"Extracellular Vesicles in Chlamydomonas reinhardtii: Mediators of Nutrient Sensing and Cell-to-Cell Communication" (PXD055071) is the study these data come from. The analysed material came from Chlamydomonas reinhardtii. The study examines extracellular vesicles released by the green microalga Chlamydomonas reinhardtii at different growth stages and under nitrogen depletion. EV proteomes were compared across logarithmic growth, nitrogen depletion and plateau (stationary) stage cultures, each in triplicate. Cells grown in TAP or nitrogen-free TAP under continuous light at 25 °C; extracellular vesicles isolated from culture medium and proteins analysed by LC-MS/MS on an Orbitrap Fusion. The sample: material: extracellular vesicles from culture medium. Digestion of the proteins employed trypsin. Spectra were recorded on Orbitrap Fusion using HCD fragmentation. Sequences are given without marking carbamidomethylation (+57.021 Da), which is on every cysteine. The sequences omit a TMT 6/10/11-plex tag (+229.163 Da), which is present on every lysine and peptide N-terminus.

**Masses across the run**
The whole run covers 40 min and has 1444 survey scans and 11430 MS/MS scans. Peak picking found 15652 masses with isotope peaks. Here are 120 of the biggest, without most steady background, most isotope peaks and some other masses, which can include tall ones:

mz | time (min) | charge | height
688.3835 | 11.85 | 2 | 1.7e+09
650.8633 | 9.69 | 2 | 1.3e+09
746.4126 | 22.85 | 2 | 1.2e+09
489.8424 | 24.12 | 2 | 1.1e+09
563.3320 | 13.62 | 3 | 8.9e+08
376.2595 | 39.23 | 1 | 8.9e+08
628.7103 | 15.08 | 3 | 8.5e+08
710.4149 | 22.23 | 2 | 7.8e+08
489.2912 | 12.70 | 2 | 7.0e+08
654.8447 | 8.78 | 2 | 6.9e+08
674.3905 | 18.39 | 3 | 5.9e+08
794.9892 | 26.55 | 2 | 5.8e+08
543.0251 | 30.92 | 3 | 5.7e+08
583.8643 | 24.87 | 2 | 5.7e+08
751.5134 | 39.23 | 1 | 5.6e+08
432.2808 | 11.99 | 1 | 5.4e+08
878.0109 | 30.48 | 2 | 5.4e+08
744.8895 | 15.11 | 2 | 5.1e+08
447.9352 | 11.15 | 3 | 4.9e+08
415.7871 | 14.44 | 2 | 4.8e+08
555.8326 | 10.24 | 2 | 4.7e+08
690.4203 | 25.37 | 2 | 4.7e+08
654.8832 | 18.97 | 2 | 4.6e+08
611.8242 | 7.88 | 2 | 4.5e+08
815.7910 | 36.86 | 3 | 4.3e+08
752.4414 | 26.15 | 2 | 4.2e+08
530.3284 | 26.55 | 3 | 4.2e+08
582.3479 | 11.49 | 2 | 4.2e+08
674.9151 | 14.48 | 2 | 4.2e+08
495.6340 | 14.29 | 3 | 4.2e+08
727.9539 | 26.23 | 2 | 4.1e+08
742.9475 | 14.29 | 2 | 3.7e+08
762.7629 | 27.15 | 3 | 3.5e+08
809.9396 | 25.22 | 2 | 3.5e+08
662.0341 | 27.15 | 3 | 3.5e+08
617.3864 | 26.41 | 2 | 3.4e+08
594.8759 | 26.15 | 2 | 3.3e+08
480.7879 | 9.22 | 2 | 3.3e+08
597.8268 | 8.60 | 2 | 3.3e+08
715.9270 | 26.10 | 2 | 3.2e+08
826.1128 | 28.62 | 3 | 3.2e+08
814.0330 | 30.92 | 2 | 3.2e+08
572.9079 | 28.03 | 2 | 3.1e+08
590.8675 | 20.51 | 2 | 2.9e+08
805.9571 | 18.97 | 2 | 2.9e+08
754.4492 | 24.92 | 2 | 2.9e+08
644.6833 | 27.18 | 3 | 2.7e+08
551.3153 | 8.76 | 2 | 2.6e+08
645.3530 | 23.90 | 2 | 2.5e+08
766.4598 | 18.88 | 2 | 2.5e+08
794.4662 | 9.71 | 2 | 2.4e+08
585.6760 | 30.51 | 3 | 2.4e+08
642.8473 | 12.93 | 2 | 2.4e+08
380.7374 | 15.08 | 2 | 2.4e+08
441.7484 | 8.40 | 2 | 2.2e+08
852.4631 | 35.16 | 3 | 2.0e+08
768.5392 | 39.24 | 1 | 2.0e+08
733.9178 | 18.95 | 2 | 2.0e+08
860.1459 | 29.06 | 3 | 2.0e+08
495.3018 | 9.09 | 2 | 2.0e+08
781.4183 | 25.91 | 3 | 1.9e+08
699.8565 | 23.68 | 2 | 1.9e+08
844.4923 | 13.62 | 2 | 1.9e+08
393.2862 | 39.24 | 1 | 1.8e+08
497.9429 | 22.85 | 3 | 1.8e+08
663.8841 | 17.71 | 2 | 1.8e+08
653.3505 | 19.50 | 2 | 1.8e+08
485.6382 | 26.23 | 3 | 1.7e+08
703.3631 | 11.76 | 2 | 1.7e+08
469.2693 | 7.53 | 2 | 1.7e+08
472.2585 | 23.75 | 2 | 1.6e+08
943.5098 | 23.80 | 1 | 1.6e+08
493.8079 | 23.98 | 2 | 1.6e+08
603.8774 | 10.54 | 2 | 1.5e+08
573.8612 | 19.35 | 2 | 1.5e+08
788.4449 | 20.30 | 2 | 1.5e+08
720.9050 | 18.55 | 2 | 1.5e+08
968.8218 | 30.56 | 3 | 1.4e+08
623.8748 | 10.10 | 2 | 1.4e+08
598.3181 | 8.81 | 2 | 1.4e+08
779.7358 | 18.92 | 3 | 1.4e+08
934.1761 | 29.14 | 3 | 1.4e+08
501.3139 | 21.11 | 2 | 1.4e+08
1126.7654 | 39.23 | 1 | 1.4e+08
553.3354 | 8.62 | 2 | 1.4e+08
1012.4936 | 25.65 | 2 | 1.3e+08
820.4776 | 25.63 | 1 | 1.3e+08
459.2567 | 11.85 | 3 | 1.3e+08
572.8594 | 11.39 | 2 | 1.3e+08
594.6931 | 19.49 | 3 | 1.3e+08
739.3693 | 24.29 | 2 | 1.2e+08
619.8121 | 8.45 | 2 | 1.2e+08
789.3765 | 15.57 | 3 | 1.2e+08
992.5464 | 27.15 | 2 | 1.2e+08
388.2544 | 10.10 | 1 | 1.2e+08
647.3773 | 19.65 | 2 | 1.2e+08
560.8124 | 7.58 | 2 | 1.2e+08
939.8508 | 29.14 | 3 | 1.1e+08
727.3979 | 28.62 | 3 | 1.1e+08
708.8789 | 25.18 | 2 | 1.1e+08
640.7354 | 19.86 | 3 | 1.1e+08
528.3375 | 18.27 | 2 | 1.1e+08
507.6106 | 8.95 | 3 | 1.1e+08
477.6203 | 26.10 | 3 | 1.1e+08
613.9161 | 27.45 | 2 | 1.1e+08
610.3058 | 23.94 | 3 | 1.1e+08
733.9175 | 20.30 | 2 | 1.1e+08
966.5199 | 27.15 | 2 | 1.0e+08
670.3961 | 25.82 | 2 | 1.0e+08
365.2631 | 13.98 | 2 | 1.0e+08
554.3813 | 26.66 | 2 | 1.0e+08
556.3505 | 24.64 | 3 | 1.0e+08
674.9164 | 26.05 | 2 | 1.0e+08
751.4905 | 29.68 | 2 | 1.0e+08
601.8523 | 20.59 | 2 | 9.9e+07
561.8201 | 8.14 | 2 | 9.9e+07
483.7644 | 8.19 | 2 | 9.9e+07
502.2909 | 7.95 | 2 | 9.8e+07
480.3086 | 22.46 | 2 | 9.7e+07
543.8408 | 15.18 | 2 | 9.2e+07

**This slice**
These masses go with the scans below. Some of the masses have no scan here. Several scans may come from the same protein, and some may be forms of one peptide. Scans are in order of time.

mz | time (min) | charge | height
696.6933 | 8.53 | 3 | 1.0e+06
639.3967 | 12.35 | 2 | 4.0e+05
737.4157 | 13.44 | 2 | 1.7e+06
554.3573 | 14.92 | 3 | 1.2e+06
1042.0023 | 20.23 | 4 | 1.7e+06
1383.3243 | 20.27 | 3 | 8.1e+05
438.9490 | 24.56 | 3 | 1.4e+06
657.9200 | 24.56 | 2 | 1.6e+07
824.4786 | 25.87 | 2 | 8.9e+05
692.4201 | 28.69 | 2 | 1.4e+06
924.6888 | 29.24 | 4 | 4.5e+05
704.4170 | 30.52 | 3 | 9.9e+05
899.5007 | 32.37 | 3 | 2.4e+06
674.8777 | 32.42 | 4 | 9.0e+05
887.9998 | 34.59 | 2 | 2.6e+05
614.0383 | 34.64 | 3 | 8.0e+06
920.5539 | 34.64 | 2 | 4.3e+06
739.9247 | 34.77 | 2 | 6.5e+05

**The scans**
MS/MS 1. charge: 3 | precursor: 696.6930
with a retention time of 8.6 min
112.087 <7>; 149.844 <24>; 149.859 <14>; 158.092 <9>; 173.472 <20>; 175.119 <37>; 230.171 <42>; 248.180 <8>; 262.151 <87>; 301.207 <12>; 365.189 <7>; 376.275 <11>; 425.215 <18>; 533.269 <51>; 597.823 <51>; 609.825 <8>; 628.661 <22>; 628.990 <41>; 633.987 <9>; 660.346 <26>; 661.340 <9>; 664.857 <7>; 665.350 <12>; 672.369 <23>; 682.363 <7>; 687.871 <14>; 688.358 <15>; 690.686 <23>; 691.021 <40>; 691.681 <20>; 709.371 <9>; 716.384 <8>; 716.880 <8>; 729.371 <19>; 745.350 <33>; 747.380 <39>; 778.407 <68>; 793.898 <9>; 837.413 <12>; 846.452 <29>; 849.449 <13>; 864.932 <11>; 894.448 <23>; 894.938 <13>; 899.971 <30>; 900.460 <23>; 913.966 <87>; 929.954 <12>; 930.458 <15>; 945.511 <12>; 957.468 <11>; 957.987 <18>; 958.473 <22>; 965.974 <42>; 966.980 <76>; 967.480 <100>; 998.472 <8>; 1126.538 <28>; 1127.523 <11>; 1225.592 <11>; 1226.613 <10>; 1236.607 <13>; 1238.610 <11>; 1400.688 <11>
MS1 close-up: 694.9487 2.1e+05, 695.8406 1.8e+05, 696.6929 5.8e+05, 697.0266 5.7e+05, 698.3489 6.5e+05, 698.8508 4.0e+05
Proposed peptide: ANSGTSVVGANRPDAAESR, confident, 99%
Source protein: Uncharacterized protein (CHLRE_13g603050v5, A0A2K3D186)
Fragment ions: {"112.087": "immonium R-17", "158.092": "y1-17", "175.119": "y1", "230.171": "tag ion", "262.151": "y2", "301.207": "b1", "533.269": "y5", "660.346": "b5", "672.369": "b12^2+", "690.686": "precursor-18^3+", "691.021": "precursor-17^3+", "729.371": "b6-18", "745.350": "y7", "747.380": "b6", "778.407": "b14^2+", "793.898": "y16^2+", "837.413": "y17^2+", "846.452": "b7", "849.449": "b16^2+", "894.448": "y18^2+", "913.966": "b17^2+", "945.511": "b8", "957.468": "b18^2+", "998.472": "y9-17", "1126.538": "y11-17", "1225.592": "y12-17"}

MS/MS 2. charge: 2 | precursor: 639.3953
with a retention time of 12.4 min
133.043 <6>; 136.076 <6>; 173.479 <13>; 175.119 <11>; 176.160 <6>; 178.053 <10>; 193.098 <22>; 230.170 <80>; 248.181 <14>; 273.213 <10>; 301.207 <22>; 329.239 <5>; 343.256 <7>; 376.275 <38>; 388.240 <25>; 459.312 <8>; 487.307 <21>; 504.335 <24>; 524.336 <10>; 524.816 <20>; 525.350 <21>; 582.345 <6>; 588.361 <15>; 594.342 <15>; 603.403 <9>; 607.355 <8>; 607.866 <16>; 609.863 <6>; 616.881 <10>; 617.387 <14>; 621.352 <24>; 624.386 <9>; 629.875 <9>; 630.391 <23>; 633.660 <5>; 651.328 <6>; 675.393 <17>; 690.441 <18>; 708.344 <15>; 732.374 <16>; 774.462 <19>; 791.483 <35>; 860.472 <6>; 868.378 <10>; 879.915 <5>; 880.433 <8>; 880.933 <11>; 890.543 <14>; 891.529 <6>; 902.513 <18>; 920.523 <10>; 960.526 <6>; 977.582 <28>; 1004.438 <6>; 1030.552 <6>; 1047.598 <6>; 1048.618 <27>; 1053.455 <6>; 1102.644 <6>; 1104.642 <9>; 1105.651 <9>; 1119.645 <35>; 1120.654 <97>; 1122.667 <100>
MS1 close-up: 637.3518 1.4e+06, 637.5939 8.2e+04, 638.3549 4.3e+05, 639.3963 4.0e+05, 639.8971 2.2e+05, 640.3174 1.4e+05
Proposed peptide: ASVTSVQK, confident, 99%
Source protein: Uncharacterized protein (CHLRE_13g603050v5, A0A2K3D186)
Fragment ions: {"230.170": "tag ion", "273.213": "a1", "301.207": "b1", "376.275": "y1", "388.240": "b2", "459.312": "a3", "487.307": "b3", "504.335": "y2", "588.361": "b4", "603.403": "y3", "630.391": "precursor-18^2+", "675.393": "b5", "690.441": "y4", "774.462": "b6", "791.483": "y5", "890.543": "y6", "902.513": "b7", "977.582": "y7"}

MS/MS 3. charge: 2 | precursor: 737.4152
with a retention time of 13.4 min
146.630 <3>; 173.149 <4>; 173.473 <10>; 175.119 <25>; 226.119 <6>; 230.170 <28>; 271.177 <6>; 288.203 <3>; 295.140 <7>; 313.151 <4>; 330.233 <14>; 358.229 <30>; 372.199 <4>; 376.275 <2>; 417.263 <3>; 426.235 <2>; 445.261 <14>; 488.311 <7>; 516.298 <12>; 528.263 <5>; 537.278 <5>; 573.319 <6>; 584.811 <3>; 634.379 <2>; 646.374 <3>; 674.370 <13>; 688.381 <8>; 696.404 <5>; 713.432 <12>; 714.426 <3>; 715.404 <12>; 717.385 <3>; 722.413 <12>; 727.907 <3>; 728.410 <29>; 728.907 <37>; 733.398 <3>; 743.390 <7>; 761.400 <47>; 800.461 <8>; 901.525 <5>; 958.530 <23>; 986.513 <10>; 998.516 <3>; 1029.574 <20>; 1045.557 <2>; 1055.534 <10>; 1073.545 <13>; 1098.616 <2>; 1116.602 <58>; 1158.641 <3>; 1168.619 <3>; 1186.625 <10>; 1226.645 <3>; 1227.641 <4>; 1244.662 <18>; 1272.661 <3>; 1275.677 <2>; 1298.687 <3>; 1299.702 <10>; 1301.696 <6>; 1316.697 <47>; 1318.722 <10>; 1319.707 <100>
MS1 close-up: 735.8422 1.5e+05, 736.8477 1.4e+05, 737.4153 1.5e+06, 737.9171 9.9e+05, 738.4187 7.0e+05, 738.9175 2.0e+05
Proposed peptide: QSAGTSPQSIIR, confident, 99%
Source protein: Peptidase M11 gametolysin domain-containing protein (CHLRE_03g201950v5, A0A2K3DZB5)
Fragment ions: {"175.119": "y1", "226.119": "internal PQ", "230.170": "tag ion", "271.177": "y2-17", "288.203": "y2", "295.140": "internal SPQ-18", "313.151": "internal SPQ", "330.233": "a1", "358.229": "b1", "417.263": "a2", "426.235": "internal PQSI", "445.261": "b2", "516.298": "b3", "573.319": "b4", "646.374": "a5", "674.370": "b5", "696.404": "y6-17", "713.432": "y6", "728.410": "precursor-18^2+", "728.907": "precursor-17^2+", "743.390": "b6-18", "761.400": "b6", "800.461": "y7", "958.530": "y9", "986.513": "b8", "1029.574": "y10", "1055.534": "b9-18", "1073.545": "b9", "1116.602": "y11", "1168.619": "b10-18", "1186.625": "b10", "1299.702": "b11"}

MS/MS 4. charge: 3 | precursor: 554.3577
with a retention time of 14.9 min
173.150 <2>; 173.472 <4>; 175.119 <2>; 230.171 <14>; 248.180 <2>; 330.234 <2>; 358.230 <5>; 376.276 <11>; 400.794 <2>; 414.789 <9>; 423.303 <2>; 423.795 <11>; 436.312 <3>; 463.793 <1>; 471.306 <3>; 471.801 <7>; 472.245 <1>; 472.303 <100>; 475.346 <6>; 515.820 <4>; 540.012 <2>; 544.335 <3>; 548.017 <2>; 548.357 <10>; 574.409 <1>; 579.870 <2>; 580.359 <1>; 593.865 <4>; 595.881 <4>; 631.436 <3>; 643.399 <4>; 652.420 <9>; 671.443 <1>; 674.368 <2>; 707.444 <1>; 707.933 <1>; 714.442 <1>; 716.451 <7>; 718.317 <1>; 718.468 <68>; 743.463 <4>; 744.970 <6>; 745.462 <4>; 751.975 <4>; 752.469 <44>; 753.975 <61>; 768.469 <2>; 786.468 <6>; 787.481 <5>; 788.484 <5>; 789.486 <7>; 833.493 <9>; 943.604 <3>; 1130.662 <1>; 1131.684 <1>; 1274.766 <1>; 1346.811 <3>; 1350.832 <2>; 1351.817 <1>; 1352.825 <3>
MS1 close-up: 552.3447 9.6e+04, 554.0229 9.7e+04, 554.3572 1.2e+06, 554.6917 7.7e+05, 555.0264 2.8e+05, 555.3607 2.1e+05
Proposed peptide: QLKN[+0.9840]SGVVK, confident, 99%
Source protein: Flagellar associated protein (CHLRE_12g544450v5, A0A2K3D6N5)
Fragment ions: {"230.171": "tag ion", "330.234": "a1", "358.230": "b1", "376.276": "y1", "414.789": "b3^2+", "463.793": "b4-17^2+", "472.303": "b4^2+", "475.346": "y2", "515.820": "b5^2+", "544.335": "b6^2+", "548.357": "precursor-18^3+", "574.409": "y3", "593.865": "b7^2+", "595.881": "y7^2+", "631.436": "y4", "643.399": "b8^2+", "652.420": "y8^2+", "718.468": "y5", "833.493": "y6", "943.604": "b4"}

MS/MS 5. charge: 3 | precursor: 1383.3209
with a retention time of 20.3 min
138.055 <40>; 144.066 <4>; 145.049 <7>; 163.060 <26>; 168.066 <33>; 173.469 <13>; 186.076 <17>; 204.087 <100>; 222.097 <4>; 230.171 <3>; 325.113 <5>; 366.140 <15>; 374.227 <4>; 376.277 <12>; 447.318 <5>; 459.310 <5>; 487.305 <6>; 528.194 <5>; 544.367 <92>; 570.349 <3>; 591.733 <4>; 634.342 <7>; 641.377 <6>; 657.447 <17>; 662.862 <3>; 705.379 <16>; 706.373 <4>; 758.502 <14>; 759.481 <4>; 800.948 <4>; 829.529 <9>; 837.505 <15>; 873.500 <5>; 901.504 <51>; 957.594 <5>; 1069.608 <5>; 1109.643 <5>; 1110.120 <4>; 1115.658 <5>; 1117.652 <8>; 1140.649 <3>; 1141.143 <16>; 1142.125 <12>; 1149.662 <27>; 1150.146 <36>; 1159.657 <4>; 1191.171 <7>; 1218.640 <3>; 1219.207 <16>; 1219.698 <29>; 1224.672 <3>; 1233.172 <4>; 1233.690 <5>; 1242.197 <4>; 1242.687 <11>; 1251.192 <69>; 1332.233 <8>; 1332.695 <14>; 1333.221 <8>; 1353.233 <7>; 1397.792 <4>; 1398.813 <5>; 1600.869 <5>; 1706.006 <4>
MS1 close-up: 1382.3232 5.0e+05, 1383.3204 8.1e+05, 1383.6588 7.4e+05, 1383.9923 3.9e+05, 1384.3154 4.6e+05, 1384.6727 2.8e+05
Proposed peptide: SGIM[+15.9949]APVPANGTQATLPAK plus an N-glycan near 1849 Da; its composition is open, taking the precursor as the M+1 isotope peak, probable, 90%
Source protein: Flagellar associated protein (CHLRE_12g544450v5, A0A2K3D6N5)
Fragment ions: {"138.055": "HexNAc fragment oxonium", "144.066": "HexNAc fragment oxonium", "168.066": "HexNAc-2H2O oxonium", "186.076": "HexNAc-H2O oxonium", "204.087": "HexNAc oxonium", "230.171": "tag ion", "366.140": "HexHexNAc oxonium", "374.227": "b2", "376.277": "y1", "447.318": "y2", "459.310": "a3", "487.305": "b3", "528.194": "Hex2HexNAc oxonium", "544.367": "y3", "570.349": "b4-64", "634.342": "b4", "657.447": "y4", "705.379": "b5", "758.502": "y5", "829.529": "y6", "837.505": "b7-64", "901.504": "b7", "957.594": "y7", "1069.608": "b9", "1115.658": "y9", "1149.662": "Y0^2+", "1251.192": "Y1^2+", "1397.792": "y12"}

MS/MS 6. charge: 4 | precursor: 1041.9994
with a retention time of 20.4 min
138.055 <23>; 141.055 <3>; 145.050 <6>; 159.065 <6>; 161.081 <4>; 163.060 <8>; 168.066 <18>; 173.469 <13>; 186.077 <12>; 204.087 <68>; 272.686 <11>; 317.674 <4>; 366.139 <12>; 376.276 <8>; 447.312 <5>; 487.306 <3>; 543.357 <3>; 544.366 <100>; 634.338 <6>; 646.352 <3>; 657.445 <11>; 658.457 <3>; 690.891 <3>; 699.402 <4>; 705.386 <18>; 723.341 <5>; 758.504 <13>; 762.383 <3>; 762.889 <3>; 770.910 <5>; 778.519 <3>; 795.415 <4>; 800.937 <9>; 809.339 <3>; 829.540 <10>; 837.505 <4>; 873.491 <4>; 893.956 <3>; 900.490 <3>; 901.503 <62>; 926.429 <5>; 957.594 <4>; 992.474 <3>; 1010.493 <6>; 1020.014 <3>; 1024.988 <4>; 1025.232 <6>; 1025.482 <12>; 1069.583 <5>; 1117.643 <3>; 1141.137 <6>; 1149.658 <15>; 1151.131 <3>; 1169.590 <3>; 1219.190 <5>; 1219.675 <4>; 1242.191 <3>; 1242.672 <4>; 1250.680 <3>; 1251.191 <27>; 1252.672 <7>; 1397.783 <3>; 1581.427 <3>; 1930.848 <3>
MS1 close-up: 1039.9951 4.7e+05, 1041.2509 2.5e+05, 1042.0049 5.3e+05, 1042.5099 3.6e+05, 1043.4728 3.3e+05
Proposed peptide: SGIM[+15.9949]APVPAN[+1866.6875]GTQATLPAK, probable, 90%
Source protein: Flagellar associated protein (CHLRE_12g544450v5, A0A2K3D6N5)
Fragment ions: {"138.055": "HexNAc fragment oxonium", "168.066": "HexNAc-2H2O oxonium", "186.077": "HexNAc-H2O oxonium", "204.087": "HexNAc oxonium", "272.686": "y3^2+", "366.139": "HexHexNAc oxonium", "376.276": "y1", "447.312": "y2", "487.306": "b3", "544.366": "y3", "634.338": "b4", "657.445": "y4", "690.891": "y12-17^2+", "699.402": "y12^2+", "705.386": "b5", "758.504": "y5", "829.540": "y6", "837.505": "b7-64", "901.503": "b7", "957.594": "y7", "1069.583": "b9", "1149.658": "Y0^2+", "1251.191": "Y1^2+", "1397.783": "y12"}

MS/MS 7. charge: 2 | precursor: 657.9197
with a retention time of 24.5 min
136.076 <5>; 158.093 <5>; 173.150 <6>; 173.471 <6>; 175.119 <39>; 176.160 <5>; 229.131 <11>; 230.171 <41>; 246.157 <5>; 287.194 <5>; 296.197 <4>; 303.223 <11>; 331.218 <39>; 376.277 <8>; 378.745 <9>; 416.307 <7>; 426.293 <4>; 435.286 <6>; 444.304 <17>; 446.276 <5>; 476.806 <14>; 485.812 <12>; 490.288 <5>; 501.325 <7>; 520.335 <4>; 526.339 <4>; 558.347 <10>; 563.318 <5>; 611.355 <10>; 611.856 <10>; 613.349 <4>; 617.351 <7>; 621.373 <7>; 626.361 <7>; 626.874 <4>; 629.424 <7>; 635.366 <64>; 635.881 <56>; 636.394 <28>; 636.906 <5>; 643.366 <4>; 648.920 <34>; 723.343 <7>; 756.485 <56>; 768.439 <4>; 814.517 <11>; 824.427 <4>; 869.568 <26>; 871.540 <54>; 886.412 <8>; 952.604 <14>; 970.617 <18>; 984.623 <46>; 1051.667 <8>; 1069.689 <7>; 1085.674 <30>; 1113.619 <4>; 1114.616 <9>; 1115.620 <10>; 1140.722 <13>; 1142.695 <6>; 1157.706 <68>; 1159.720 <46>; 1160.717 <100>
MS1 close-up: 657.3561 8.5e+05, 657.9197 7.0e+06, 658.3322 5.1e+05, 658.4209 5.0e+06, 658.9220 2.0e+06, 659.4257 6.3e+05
Proposed peptide: TIGGVVITVAR, confident, 99%
Source protein: Flagellar associated protein (CHLRE_12g544450v5, A0A2K3D6N5)
Fragment ions: {"158.093": "y1-17", "175.119": "y1", "229.131": "y2-17", "230.171": "tag ion", "246.157": "y2", "303.223": "a1", "331.218": "b1", "416.307": "a2", "426.293": "b2-18", "444.304": "b2", "446.276": "y4", "501.325": "b3", "558.347": "b4", "648.920": "precursor-18^2+", "756.485": "b6", "814.517": "y8", "869.568": "b7", "871.540": "y9", "952.604": "b8-18", "970.617": "b8", "984.623": "y10", "1051.667": "b9-18", "1069.689": "b9", "1140.722": "b10"}

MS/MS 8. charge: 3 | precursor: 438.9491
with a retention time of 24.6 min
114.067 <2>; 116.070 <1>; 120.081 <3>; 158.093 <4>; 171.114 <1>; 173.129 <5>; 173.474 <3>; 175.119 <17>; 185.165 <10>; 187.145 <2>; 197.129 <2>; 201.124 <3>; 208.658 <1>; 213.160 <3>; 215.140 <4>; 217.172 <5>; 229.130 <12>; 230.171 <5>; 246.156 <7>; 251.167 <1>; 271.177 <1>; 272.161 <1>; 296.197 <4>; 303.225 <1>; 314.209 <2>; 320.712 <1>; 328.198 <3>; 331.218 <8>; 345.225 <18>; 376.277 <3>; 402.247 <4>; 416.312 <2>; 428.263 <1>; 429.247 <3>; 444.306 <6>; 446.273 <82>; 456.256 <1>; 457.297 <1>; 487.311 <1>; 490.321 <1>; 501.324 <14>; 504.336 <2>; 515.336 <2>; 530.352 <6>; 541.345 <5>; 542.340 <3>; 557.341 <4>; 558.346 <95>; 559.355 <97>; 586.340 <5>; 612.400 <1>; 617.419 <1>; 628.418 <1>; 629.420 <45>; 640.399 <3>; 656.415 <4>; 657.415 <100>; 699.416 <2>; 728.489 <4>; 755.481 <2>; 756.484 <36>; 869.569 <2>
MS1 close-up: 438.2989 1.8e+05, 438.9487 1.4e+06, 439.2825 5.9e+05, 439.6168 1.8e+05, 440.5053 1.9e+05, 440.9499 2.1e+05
The same neutral mass as scan 7, at another charge and at about the same time. Recurring here: that scan's b2, b3, b4, b6, b7, y1, y2 and y4.
Proposed peptide: TIGGVVITVAR, confident, 99%
Source protein: Flagellar associated protein (CHLRE_12g544450v5, A0A2K3D6N5)
Fragment ions: {"158.093": "y1-17", "171.114": "internal IG", "173.129": "internal TV-28", "175.119": "y1", "185.165": "internal VI-28", "187.145": "internal IT-28", "197.129": "internal IT-18", "201.124": "internal TV", "213.160": "internal VI", "215.140": "internal IT", "229.130": "y2-17", "230.171": "tag ion", "246.156": "y2", "271.177": "y5-18^2+", "272.161": "internal TVA", "296.197": "internal VIT-18", "303.225": "a1", "314.209": "internal VIT", "320.712": "y6-18^2+", "328.198": "y3-17", "331.218": "b1", "345.225": "y3", "416.312": "a2", "428.263": "y4-18", "429.247": "y4-17", "444.306": "b2", "446.273": "y4", "501.324": "b3", "530.352": "a4", "541.345": "y5-18", "558.346": "b4", "559.355": "y5", "629.420": "a5", "657.415": "b5", "728.489": "a6", "756.484": "b6", "869.569": "b7"}

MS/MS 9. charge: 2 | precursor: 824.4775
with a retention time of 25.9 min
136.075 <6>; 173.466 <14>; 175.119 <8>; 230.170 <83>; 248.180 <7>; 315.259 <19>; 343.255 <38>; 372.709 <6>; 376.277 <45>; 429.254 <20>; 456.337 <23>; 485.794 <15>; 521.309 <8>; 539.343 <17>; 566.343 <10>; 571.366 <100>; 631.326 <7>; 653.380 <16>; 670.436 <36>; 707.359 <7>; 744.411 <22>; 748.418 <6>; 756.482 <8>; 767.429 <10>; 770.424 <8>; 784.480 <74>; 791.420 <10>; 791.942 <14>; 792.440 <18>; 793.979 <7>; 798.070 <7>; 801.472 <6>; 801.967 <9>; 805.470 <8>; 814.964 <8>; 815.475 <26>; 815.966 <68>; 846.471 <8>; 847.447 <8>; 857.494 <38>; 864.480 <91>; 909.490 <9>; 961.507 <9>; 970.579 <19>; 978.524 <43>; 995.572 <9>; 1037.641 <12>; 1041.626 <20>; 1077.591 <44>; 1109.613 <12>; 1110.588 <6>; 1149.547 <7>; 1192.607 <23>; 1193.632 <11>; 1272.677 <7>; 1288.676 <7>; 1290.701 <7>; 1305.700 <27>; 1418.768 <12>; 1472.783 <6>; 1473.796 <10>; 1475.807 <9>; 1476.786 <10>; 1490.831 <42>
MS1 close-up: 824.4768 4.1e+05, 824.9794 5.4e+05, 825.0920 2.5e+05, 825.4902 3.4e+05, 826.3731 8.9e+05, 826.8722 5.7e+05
Proposed peptide: LLDVNPNNYK, confident, 99%
Source protein: Uncharacterized protein (CHLRE_06g278225v5, A0A2K3DP68)
Fragment ions: {"136.075": "immonium Y", "230.170": "tag ion", "315.259": "a1", "343.255": "b1", "376.277": "y1", "456.337": "b2", "539.343": "y2", "571.366": "b3", "653.380": "y3", "670.436": "b4", "756.482": "a5", "767.429": "y4", "784.480": "b5", "815.475": "precursor-18^2+", "815.966": "precursor-17^2+", "847.447": "y5-17", "864.480": "y5", "961.507": "y6-17", "978.524": "y6", "995.572": "b7", "1077.591": "y7", "1109.613": "b8", "1192.607": "y8", "1272.677": "b9", "1288.676": "y9-17", "1305.700": "y9"}

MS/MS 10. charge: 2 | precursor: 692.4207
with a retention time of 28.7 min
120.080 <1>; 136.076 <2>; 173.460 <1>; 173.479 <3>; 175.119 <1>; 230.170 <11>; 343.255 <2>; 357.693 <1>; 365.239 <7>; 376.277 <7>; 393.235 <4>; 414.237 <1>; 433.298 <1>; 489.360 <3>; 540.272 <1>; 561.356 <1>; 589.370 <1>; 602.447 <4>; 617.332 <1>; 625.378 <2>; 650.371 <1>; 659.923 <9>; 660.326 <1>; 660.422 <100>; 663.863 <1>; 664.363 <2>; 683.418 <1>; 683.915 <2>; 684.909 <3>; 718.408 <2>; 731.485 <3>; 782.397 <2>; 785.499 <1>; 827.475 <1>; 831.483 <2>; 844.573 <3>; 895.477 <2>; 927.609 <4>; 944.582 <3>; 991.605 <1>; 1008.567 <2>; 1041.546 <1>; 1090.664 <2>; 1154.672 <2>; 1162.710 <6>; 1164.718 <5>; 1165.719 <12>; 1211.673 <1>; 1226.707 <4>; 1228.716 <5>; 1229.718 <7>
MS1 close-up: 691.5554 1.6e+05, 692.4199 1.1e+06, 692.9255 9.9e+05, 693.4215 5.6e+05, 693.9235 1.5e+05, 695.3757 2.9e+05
Proposed peptide: YM[+15.9949]LELLK, confident, 99%
Source protein: dihydroxy-acid dehydratase (CHLRE_03g206600v5, A8IX80)
Fragment ions: {"136.076": "immonium Y", "230.170": "tag ion", "365.239": "a1", "376.277": "y1", "393.235": "b1", "489.360": "y2", "540.272": "b2", "602.447": "y3", "660.422": "precursor-64^2+", "683.418": "precursor-18^2+", "683.915": "precursor-17^2+", "731.485": "y4", "782.397": "b4", "831.483": "b5-64", "844.573": "y5", "895.477": "b5", "927.609": "y6-64", "991.605": "y6", "1008.567": "b6"}

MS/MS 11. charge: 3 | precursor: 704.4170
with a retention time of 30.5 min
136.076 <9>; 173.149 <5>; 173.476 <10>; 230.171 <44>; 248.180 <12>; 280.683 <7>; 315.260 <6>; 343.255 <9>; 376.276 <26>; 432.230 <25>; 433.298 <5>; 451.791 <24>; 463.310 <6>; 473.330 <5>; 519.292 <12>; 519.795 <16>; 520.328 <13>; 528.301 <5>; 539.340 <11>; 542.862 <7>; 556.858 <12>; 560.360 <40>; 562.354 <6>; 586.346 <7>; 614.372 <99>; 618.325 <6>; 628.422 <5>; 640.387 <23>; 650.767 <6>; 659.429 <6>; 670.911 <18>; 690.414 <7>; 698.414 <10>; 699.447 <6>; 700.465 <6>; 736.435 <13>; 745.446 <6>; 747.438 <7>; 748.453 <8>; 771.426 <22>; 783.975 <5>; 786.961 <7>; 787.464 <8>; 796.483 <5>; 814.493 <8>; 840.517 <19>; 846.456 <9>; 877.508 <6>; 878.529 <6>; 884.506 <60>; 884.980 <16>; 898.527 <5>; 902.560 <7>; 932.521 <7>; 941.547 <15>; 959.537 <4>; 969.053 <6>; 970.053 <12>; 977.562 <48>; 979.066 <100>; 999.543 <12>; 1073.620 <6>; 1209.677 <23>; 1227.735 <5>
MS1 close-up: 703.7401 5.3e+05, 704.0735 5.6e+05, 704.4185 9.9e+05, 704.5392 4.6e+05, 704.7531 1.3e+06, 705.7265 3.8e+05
Proposed peptide: SDLKPLDIMTYK, confident, 99%
Source protein: dihydroxy-acid dehydratase (CHLRE_03g206600v5, A8IX80)
Fragment ions: {"136.076": "immonium Y", "230.171": "tag ion", "376.276": "y1", "432.230": "b2", "451.791": "b4^2+", "539.340": "y2", "556.858": "b6^2+", "614.372": "b7^2+", "640.387": "y3", "670.911": "b8^2+", "698.414": "precursor-18^3+", "736.435": "b9^2+", "771.426": "y4", "783.975": "y9^2+", "786.961": "b10^2+", "787.464": "b10^2+ isotope", "840.517": "y10^2+", "884.506": "y5", "999.543": "y6", "1209.677": "y8", "1227.735": "b7"}

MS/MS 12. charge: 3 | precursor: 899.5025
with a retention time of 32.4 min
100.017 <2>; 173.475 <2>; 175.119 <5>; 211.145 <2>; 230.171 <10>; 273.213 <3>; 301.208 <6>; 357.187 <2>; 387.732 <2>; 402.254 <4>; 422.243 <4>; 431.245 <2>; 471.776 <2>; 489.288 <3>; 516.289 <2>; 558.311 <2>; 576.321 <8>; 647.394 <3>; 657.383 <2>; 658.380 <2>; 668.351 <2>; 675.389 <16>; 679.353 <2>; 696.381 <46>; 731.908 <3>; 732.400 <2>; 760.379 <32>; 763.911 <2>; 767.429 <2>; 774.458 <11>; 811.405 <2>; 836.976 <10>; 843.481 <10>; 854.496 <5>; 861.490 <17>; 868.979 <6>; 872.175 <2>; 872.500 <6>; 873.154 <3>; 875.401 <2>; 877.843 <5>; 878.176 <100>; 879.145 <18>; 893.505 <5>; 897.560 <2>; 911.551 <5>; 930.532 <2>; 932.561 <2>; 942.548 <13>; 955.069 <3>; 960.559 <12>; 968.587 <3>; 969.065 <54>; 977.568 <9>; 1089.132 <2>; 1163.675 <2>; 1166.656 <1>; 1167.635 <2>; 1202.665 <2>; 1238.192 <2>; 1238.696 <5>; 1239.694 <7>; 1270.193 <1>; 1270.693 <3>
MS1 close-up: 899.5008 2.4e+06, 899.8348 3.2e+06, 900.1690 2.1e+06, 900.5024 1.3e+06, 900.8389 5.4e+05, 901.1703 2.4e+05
Proposed peptide: ATSSVVSVPIFFKDPM[+15.9949]NINR, confident, 99%
Source protein: Flagellar associated protein (CHLRE_12g544450v5, A0A2K3D6N5)
Fragment ions: {"175.119": "y1", "211.145": "internal PI", "230.171": "tag ion", "273.213": "a1", "301.208": "b1", "402.254": "b2", "489.288": "b3", "516.289": "y4", "558.311": "b4-18", "576.321": "b4", "647.394": "a5", "657.383": "b5-18", "675.389": "b5", "696.381": "y6-64", "731.908": "y10-64^2+", "760.379": "y6", "763.911": "y10^2+", "767.429": "internal FFKD", "774.458": "b6", "811.405": "y7-64", "836.976": "y12-64^2+", "843.481": "b7-18", "861.490": "b7", "868.979": "y12^2+", "875.401": "y7", "893.505": "precursor-18^3+", "911.551": "b13^2+", "932.561": "a8", "942.548": "b8-18", "960.559": "b8", "969.065": "b14^2+", "977.568": "internal PIFFKD"}

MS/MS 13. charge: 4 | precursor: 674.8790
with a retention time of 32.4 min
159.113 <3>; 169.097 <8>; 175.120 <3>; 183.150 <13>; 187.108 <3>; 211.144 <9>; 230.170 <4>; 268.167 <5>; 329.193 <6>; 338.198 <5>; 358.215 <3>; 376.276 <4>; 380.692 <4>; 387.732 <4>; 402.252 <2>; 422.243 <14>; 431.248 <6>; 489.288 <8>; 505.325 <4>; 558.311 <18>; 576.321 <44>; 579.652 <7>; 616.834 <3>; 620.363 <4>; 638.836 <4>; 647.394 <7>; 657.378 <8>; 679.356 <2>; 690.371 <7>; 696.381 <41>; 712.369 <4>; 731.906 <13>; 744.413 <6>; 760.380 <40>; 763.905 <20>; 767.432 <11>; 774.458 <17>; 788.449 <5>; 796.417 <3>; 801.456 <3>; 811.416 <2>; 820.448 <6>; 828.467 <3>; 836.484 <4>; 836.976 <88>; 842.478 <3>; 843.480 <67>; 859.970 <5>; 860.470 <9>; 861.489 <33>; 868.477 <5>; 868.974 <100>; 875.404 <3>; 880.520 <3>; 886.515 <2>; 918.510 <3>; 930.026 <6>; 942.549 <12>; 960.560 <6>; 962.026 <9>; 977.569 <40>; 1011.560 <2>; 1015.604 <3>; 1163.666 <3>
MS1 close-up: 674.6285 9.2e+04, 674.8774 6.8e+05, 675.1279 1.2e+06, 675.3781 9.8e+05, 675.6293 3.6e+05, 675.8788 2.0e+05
The same neutral mass as scan 12, in a different charge state and at about the same time. Recurring here: scan 12's b6, b7, b8, y1, y6, y7, y10^2+ and y12^2+.
Proposed peptide: ATSSVVSVPIFFKDPM[+15.9949]NINR, confident, 99%
Source protein: Flagellar associated protein (CHLRE_12g544450v5, A0A2K3D6N5)
Fragment ions: {"159.113": "internal SV-28", "169.097": "internal SV-18", "175.120": "y1", "183.150": "internal PI-28", "187.108": "internal SV", "211.144": "internal PI", "230.170": "tag ion", "358.215": "internal PIF", "380.692": "y6^2+", "402.252": "b2", "489.288": "b3", "558.311": "b4-18", "576.321": "b4", "579.652": "y12^3+", "616.834": "y8^2+", "620.363": "internal FKD", "657.378": "b5-18", "690.371": "y9^2+", "696.381": "y6-64", "731.906": "y10-64^2+", "760.380": "y6", "763.905": "y10^2+", "767.432": "internal FFKD", "774.458": "b6", "788.449": "y11-64^2+", "820.448": "y11^2+", "836.976": "y12-64^2+", "843.480": "b7-18", "859.970": "y12-18^2+", "860.470": "y12-18^2+ isotope", "861.489": "b7", "868.974": "y12^2+", "875.404": "y7", "886.515": "y13-64^2+", "918.510": "y13^2+", "930.026": "y14-64^2+", "942.549": "b8-18", "960.560": "b8", "962.026": "y14^2+", "977.569": "internal PIFFKD", "1011.560": "y15^2+"}

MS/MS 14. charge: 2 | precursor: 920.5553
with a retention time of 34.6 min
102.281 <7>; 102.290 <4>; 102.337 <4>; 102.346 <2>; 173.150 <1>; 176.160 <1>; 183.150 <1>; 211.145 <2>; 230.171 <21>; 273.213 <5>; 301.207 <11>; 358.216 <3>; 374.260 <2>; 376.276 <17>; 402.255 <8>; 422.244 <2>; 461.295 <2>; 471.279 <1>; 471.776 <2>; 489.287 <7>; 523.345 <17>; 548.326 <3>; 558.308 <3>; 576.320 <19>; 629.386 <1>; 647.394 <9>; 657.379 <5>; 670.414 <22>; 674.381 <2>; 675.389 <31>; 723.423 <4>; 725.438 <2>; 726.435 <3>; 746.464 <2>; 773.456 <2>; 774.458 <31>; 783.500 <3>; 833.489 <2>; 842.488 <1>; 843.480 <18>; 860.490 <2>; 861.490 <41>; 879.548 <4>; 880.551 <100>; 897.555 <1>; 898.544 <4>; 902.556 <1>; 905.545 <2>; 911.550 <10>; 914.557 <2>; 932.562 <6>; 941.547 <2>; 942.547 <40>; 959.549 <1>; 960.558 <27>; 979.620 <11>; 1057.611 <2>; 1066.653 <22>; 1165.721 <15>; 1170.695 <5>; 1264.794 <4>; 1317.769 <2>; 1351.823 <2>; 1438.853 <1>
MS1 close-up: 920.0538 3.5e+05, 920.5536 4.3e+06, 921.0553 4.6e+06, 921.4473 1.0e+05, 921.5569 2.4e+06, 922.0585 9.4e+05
Against scan 12, this peptide measures about 856.39 Da lighter. The peaks in common include that scan's b1, b2, b3, b4, b5, b6, b7 and b8.
Proposed peptide: ATSSVVSVPIFFK, confident, 99%
Source protein: Flagellar associated protein (CHLRE_12g544450v5, A0A2K3D6N5)
Fragment ions: {"183.150": "internal PI-28", "211.145": "internal PI", "230.171": "tag ion", "273.213": "a1", "301.207": "b1", "358.216": "internal PIF", "374.260": "a2", "376.276": "y1", "402.255": "b2", "461.295": "a3", "471.279": "b3-18", "489.287": "b3", "523.345": "y2", "548.326": "a4", "558.308": "b4-18", "576.320": "b4", "647.394": "a5", "657.379": "b5-18", "670.414": "y3", "675.389": "b5", "746.464": "a6", "774.458": "b6", "783.500": "y4", "833.489": "a7", "843.480": "b7-18", "861.490": "b7", "880.551": "y5", "911.550": "precursor-18^2+", "932.562": "a8", "942.547": "b8-18", "960.558": "b8", "979.620": "y6", "1057.611": "b9", "1066.653": "y7", "1165.721": "y8", "1170.695": "b10", "1264.794": "y9", "1317.769": "b11", "1351.823": "y10", "1438.853": "y11"}

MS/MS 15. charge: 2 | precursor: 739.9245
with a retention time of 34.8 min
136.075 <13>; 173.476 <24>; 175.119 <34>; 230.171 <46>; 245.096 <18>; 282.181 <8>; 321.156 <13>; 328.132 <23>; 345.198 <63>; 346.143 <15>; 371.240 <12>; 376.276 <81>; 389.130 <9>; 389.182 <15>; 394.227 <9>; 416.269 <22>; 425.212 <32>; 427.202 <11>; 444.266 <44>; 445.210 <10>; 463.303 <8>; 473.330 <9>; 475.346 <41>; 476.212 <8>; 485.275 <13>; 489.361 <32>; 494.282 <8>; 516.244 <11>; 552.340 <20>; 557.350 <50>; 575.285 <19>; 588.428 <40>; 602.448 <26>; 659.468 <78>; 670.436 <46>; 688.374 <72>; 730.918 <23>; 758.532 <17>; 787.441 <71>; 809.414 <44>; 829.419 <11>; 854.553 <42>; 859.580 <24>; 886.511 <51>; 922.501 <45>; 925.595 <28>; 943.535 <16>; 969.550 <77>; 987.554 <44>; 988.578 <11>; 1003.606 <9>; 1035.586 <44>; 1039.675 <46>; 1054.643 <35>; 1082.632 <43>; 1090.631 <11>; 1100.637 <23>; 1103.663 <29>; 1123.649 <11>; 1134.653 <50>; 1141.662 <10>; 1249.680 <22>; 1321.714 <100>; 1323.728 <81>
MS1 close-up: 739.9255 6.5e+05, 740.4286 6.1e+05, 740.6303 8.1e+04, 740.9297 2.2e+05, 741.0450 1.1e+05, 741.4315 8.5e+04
Proposed peptide: DVLLALAESYR, confident, 99%
Source protein: Uncharacterized protein (CHLRE_06g278225v5, A0A2K3DP68)
Fragment ions: {"136.075": "immonium Y", "175.119": "y1", "230.171": "tag ion", "321.156": "y2-17", "345.198": "b1", "416.269": "a2", "425.212": "y3", "444.266": "b2", "557.350": "b3", "670.436": "b4", "730.918": "precursor-18^2+", "809.414": "y7", "854.553": "b6", "922.501": "y8", "925.595": "b7", "1035.586": "y9", "1054.643": "b8", "1123.649": "b9-18", "1134.653": "y10", "1141.662": "b9"}

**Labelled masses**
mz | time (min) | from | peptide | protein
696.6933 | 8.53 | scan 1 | ANSGTSVVGANRPDAAESR | Uncharacterized protein (A0A2K3D186)
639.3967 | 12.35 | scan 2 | ASVTSVQK | Uncharacterized protein (A0A2K3D186)
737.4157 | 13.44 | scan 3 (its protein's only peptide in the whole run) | QSAGTSPQSIIR | Peptidase M11 gametolysin domain-containing protein (A0A2K3DZB5) (rests on one peptide)
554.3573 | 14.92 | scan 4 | QLKN[+0.9840]SGVVK | Flagellar associated protein (A0A2K3D6N5)
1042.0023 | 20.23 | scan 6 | SGIM[+15.9949]APVPAN[+1866.6875]GTQATLPAK | Flagellar associated protein (A0A2K3D6N5)
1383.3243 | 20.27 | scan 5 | SGIM[+15.9949]APVPANGTQATLPAK with an N-glycan of about 1849 Da, composition not settled, taking the precursor as the M+1 isotope peak | Flagellar associated protein (A0A2K3D6N5)
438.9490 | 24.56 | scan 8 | TIGGVVITVAR | Flagellar associated protein (A0A2K3D6N5)
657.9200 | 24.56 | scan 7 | TIGGVVITVAR | Flagellar associated protein (A0A2K3D6N5)
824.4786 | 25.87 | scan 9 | LLDVNPNNYK | Uncharacterized protein (A0A2K3DP68)
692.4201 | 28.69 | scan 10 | YM[+15.9949]LELLK | dihydroxy-acid dehydratase (A8IX80)
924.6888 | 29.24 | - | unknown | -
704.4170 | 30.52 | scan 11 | SDLKPLDIMTYK | dihydroxy-acid dehydratase (A8IX80)
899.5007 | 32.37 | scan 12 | ATSSVVSVPIFFKDPM[+15.9949]NINR | Flagellar associated protein (A0A2K3D6N5)
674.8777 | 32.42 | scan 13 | ATSSVVSVPIFFKDPM[+15.9949]NINR | Flagellar associated protein (A0A2K3D6N5)
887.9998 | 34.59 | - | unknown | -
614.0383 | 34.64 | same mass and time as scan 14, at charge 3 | ATSSVVSVPIFFK | Flagellar associated protein (A0A2K3D6N5)
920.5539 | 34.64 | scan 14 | ATSSVVSVPIFFK | Flagellar associated protein (A0A2K3D6N5)
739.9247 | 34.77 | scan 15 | DVLLALAESYR | Uncharacterized protein (A0A2K3DP68)

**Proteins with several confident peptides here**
- Scans 1 and 2: 2 peptides of Uncharacterized protein (CHLRE_13g603050v5, A0A2K3D186). These scans cover residues 178-196 and 299-306 of its 950 residues.
- Scans 4, 5, 6, 7, 8, 12, 13 and 14: 5 peptides of Flagellar associated protein (CHLRE_12g544450v5, A0A2K3D6N5). These scans cover residues 632-651, 656-664, 711-729 and 734-744 of its 784 residues.
- Scans 9 and 15: 2 peptides of Uncharacterized protein (CHLRE_06g278225v5, A0A2K3DP68). These scans cover residues 258-267 and 359-369 of its 918 residues.
- Scans 10 and 11: 2 peptides of dihydroxy-acid dehydratase (CHLRE_03g206600v5, A8IX80). These scans cover residues 284-302 of its 604 residues.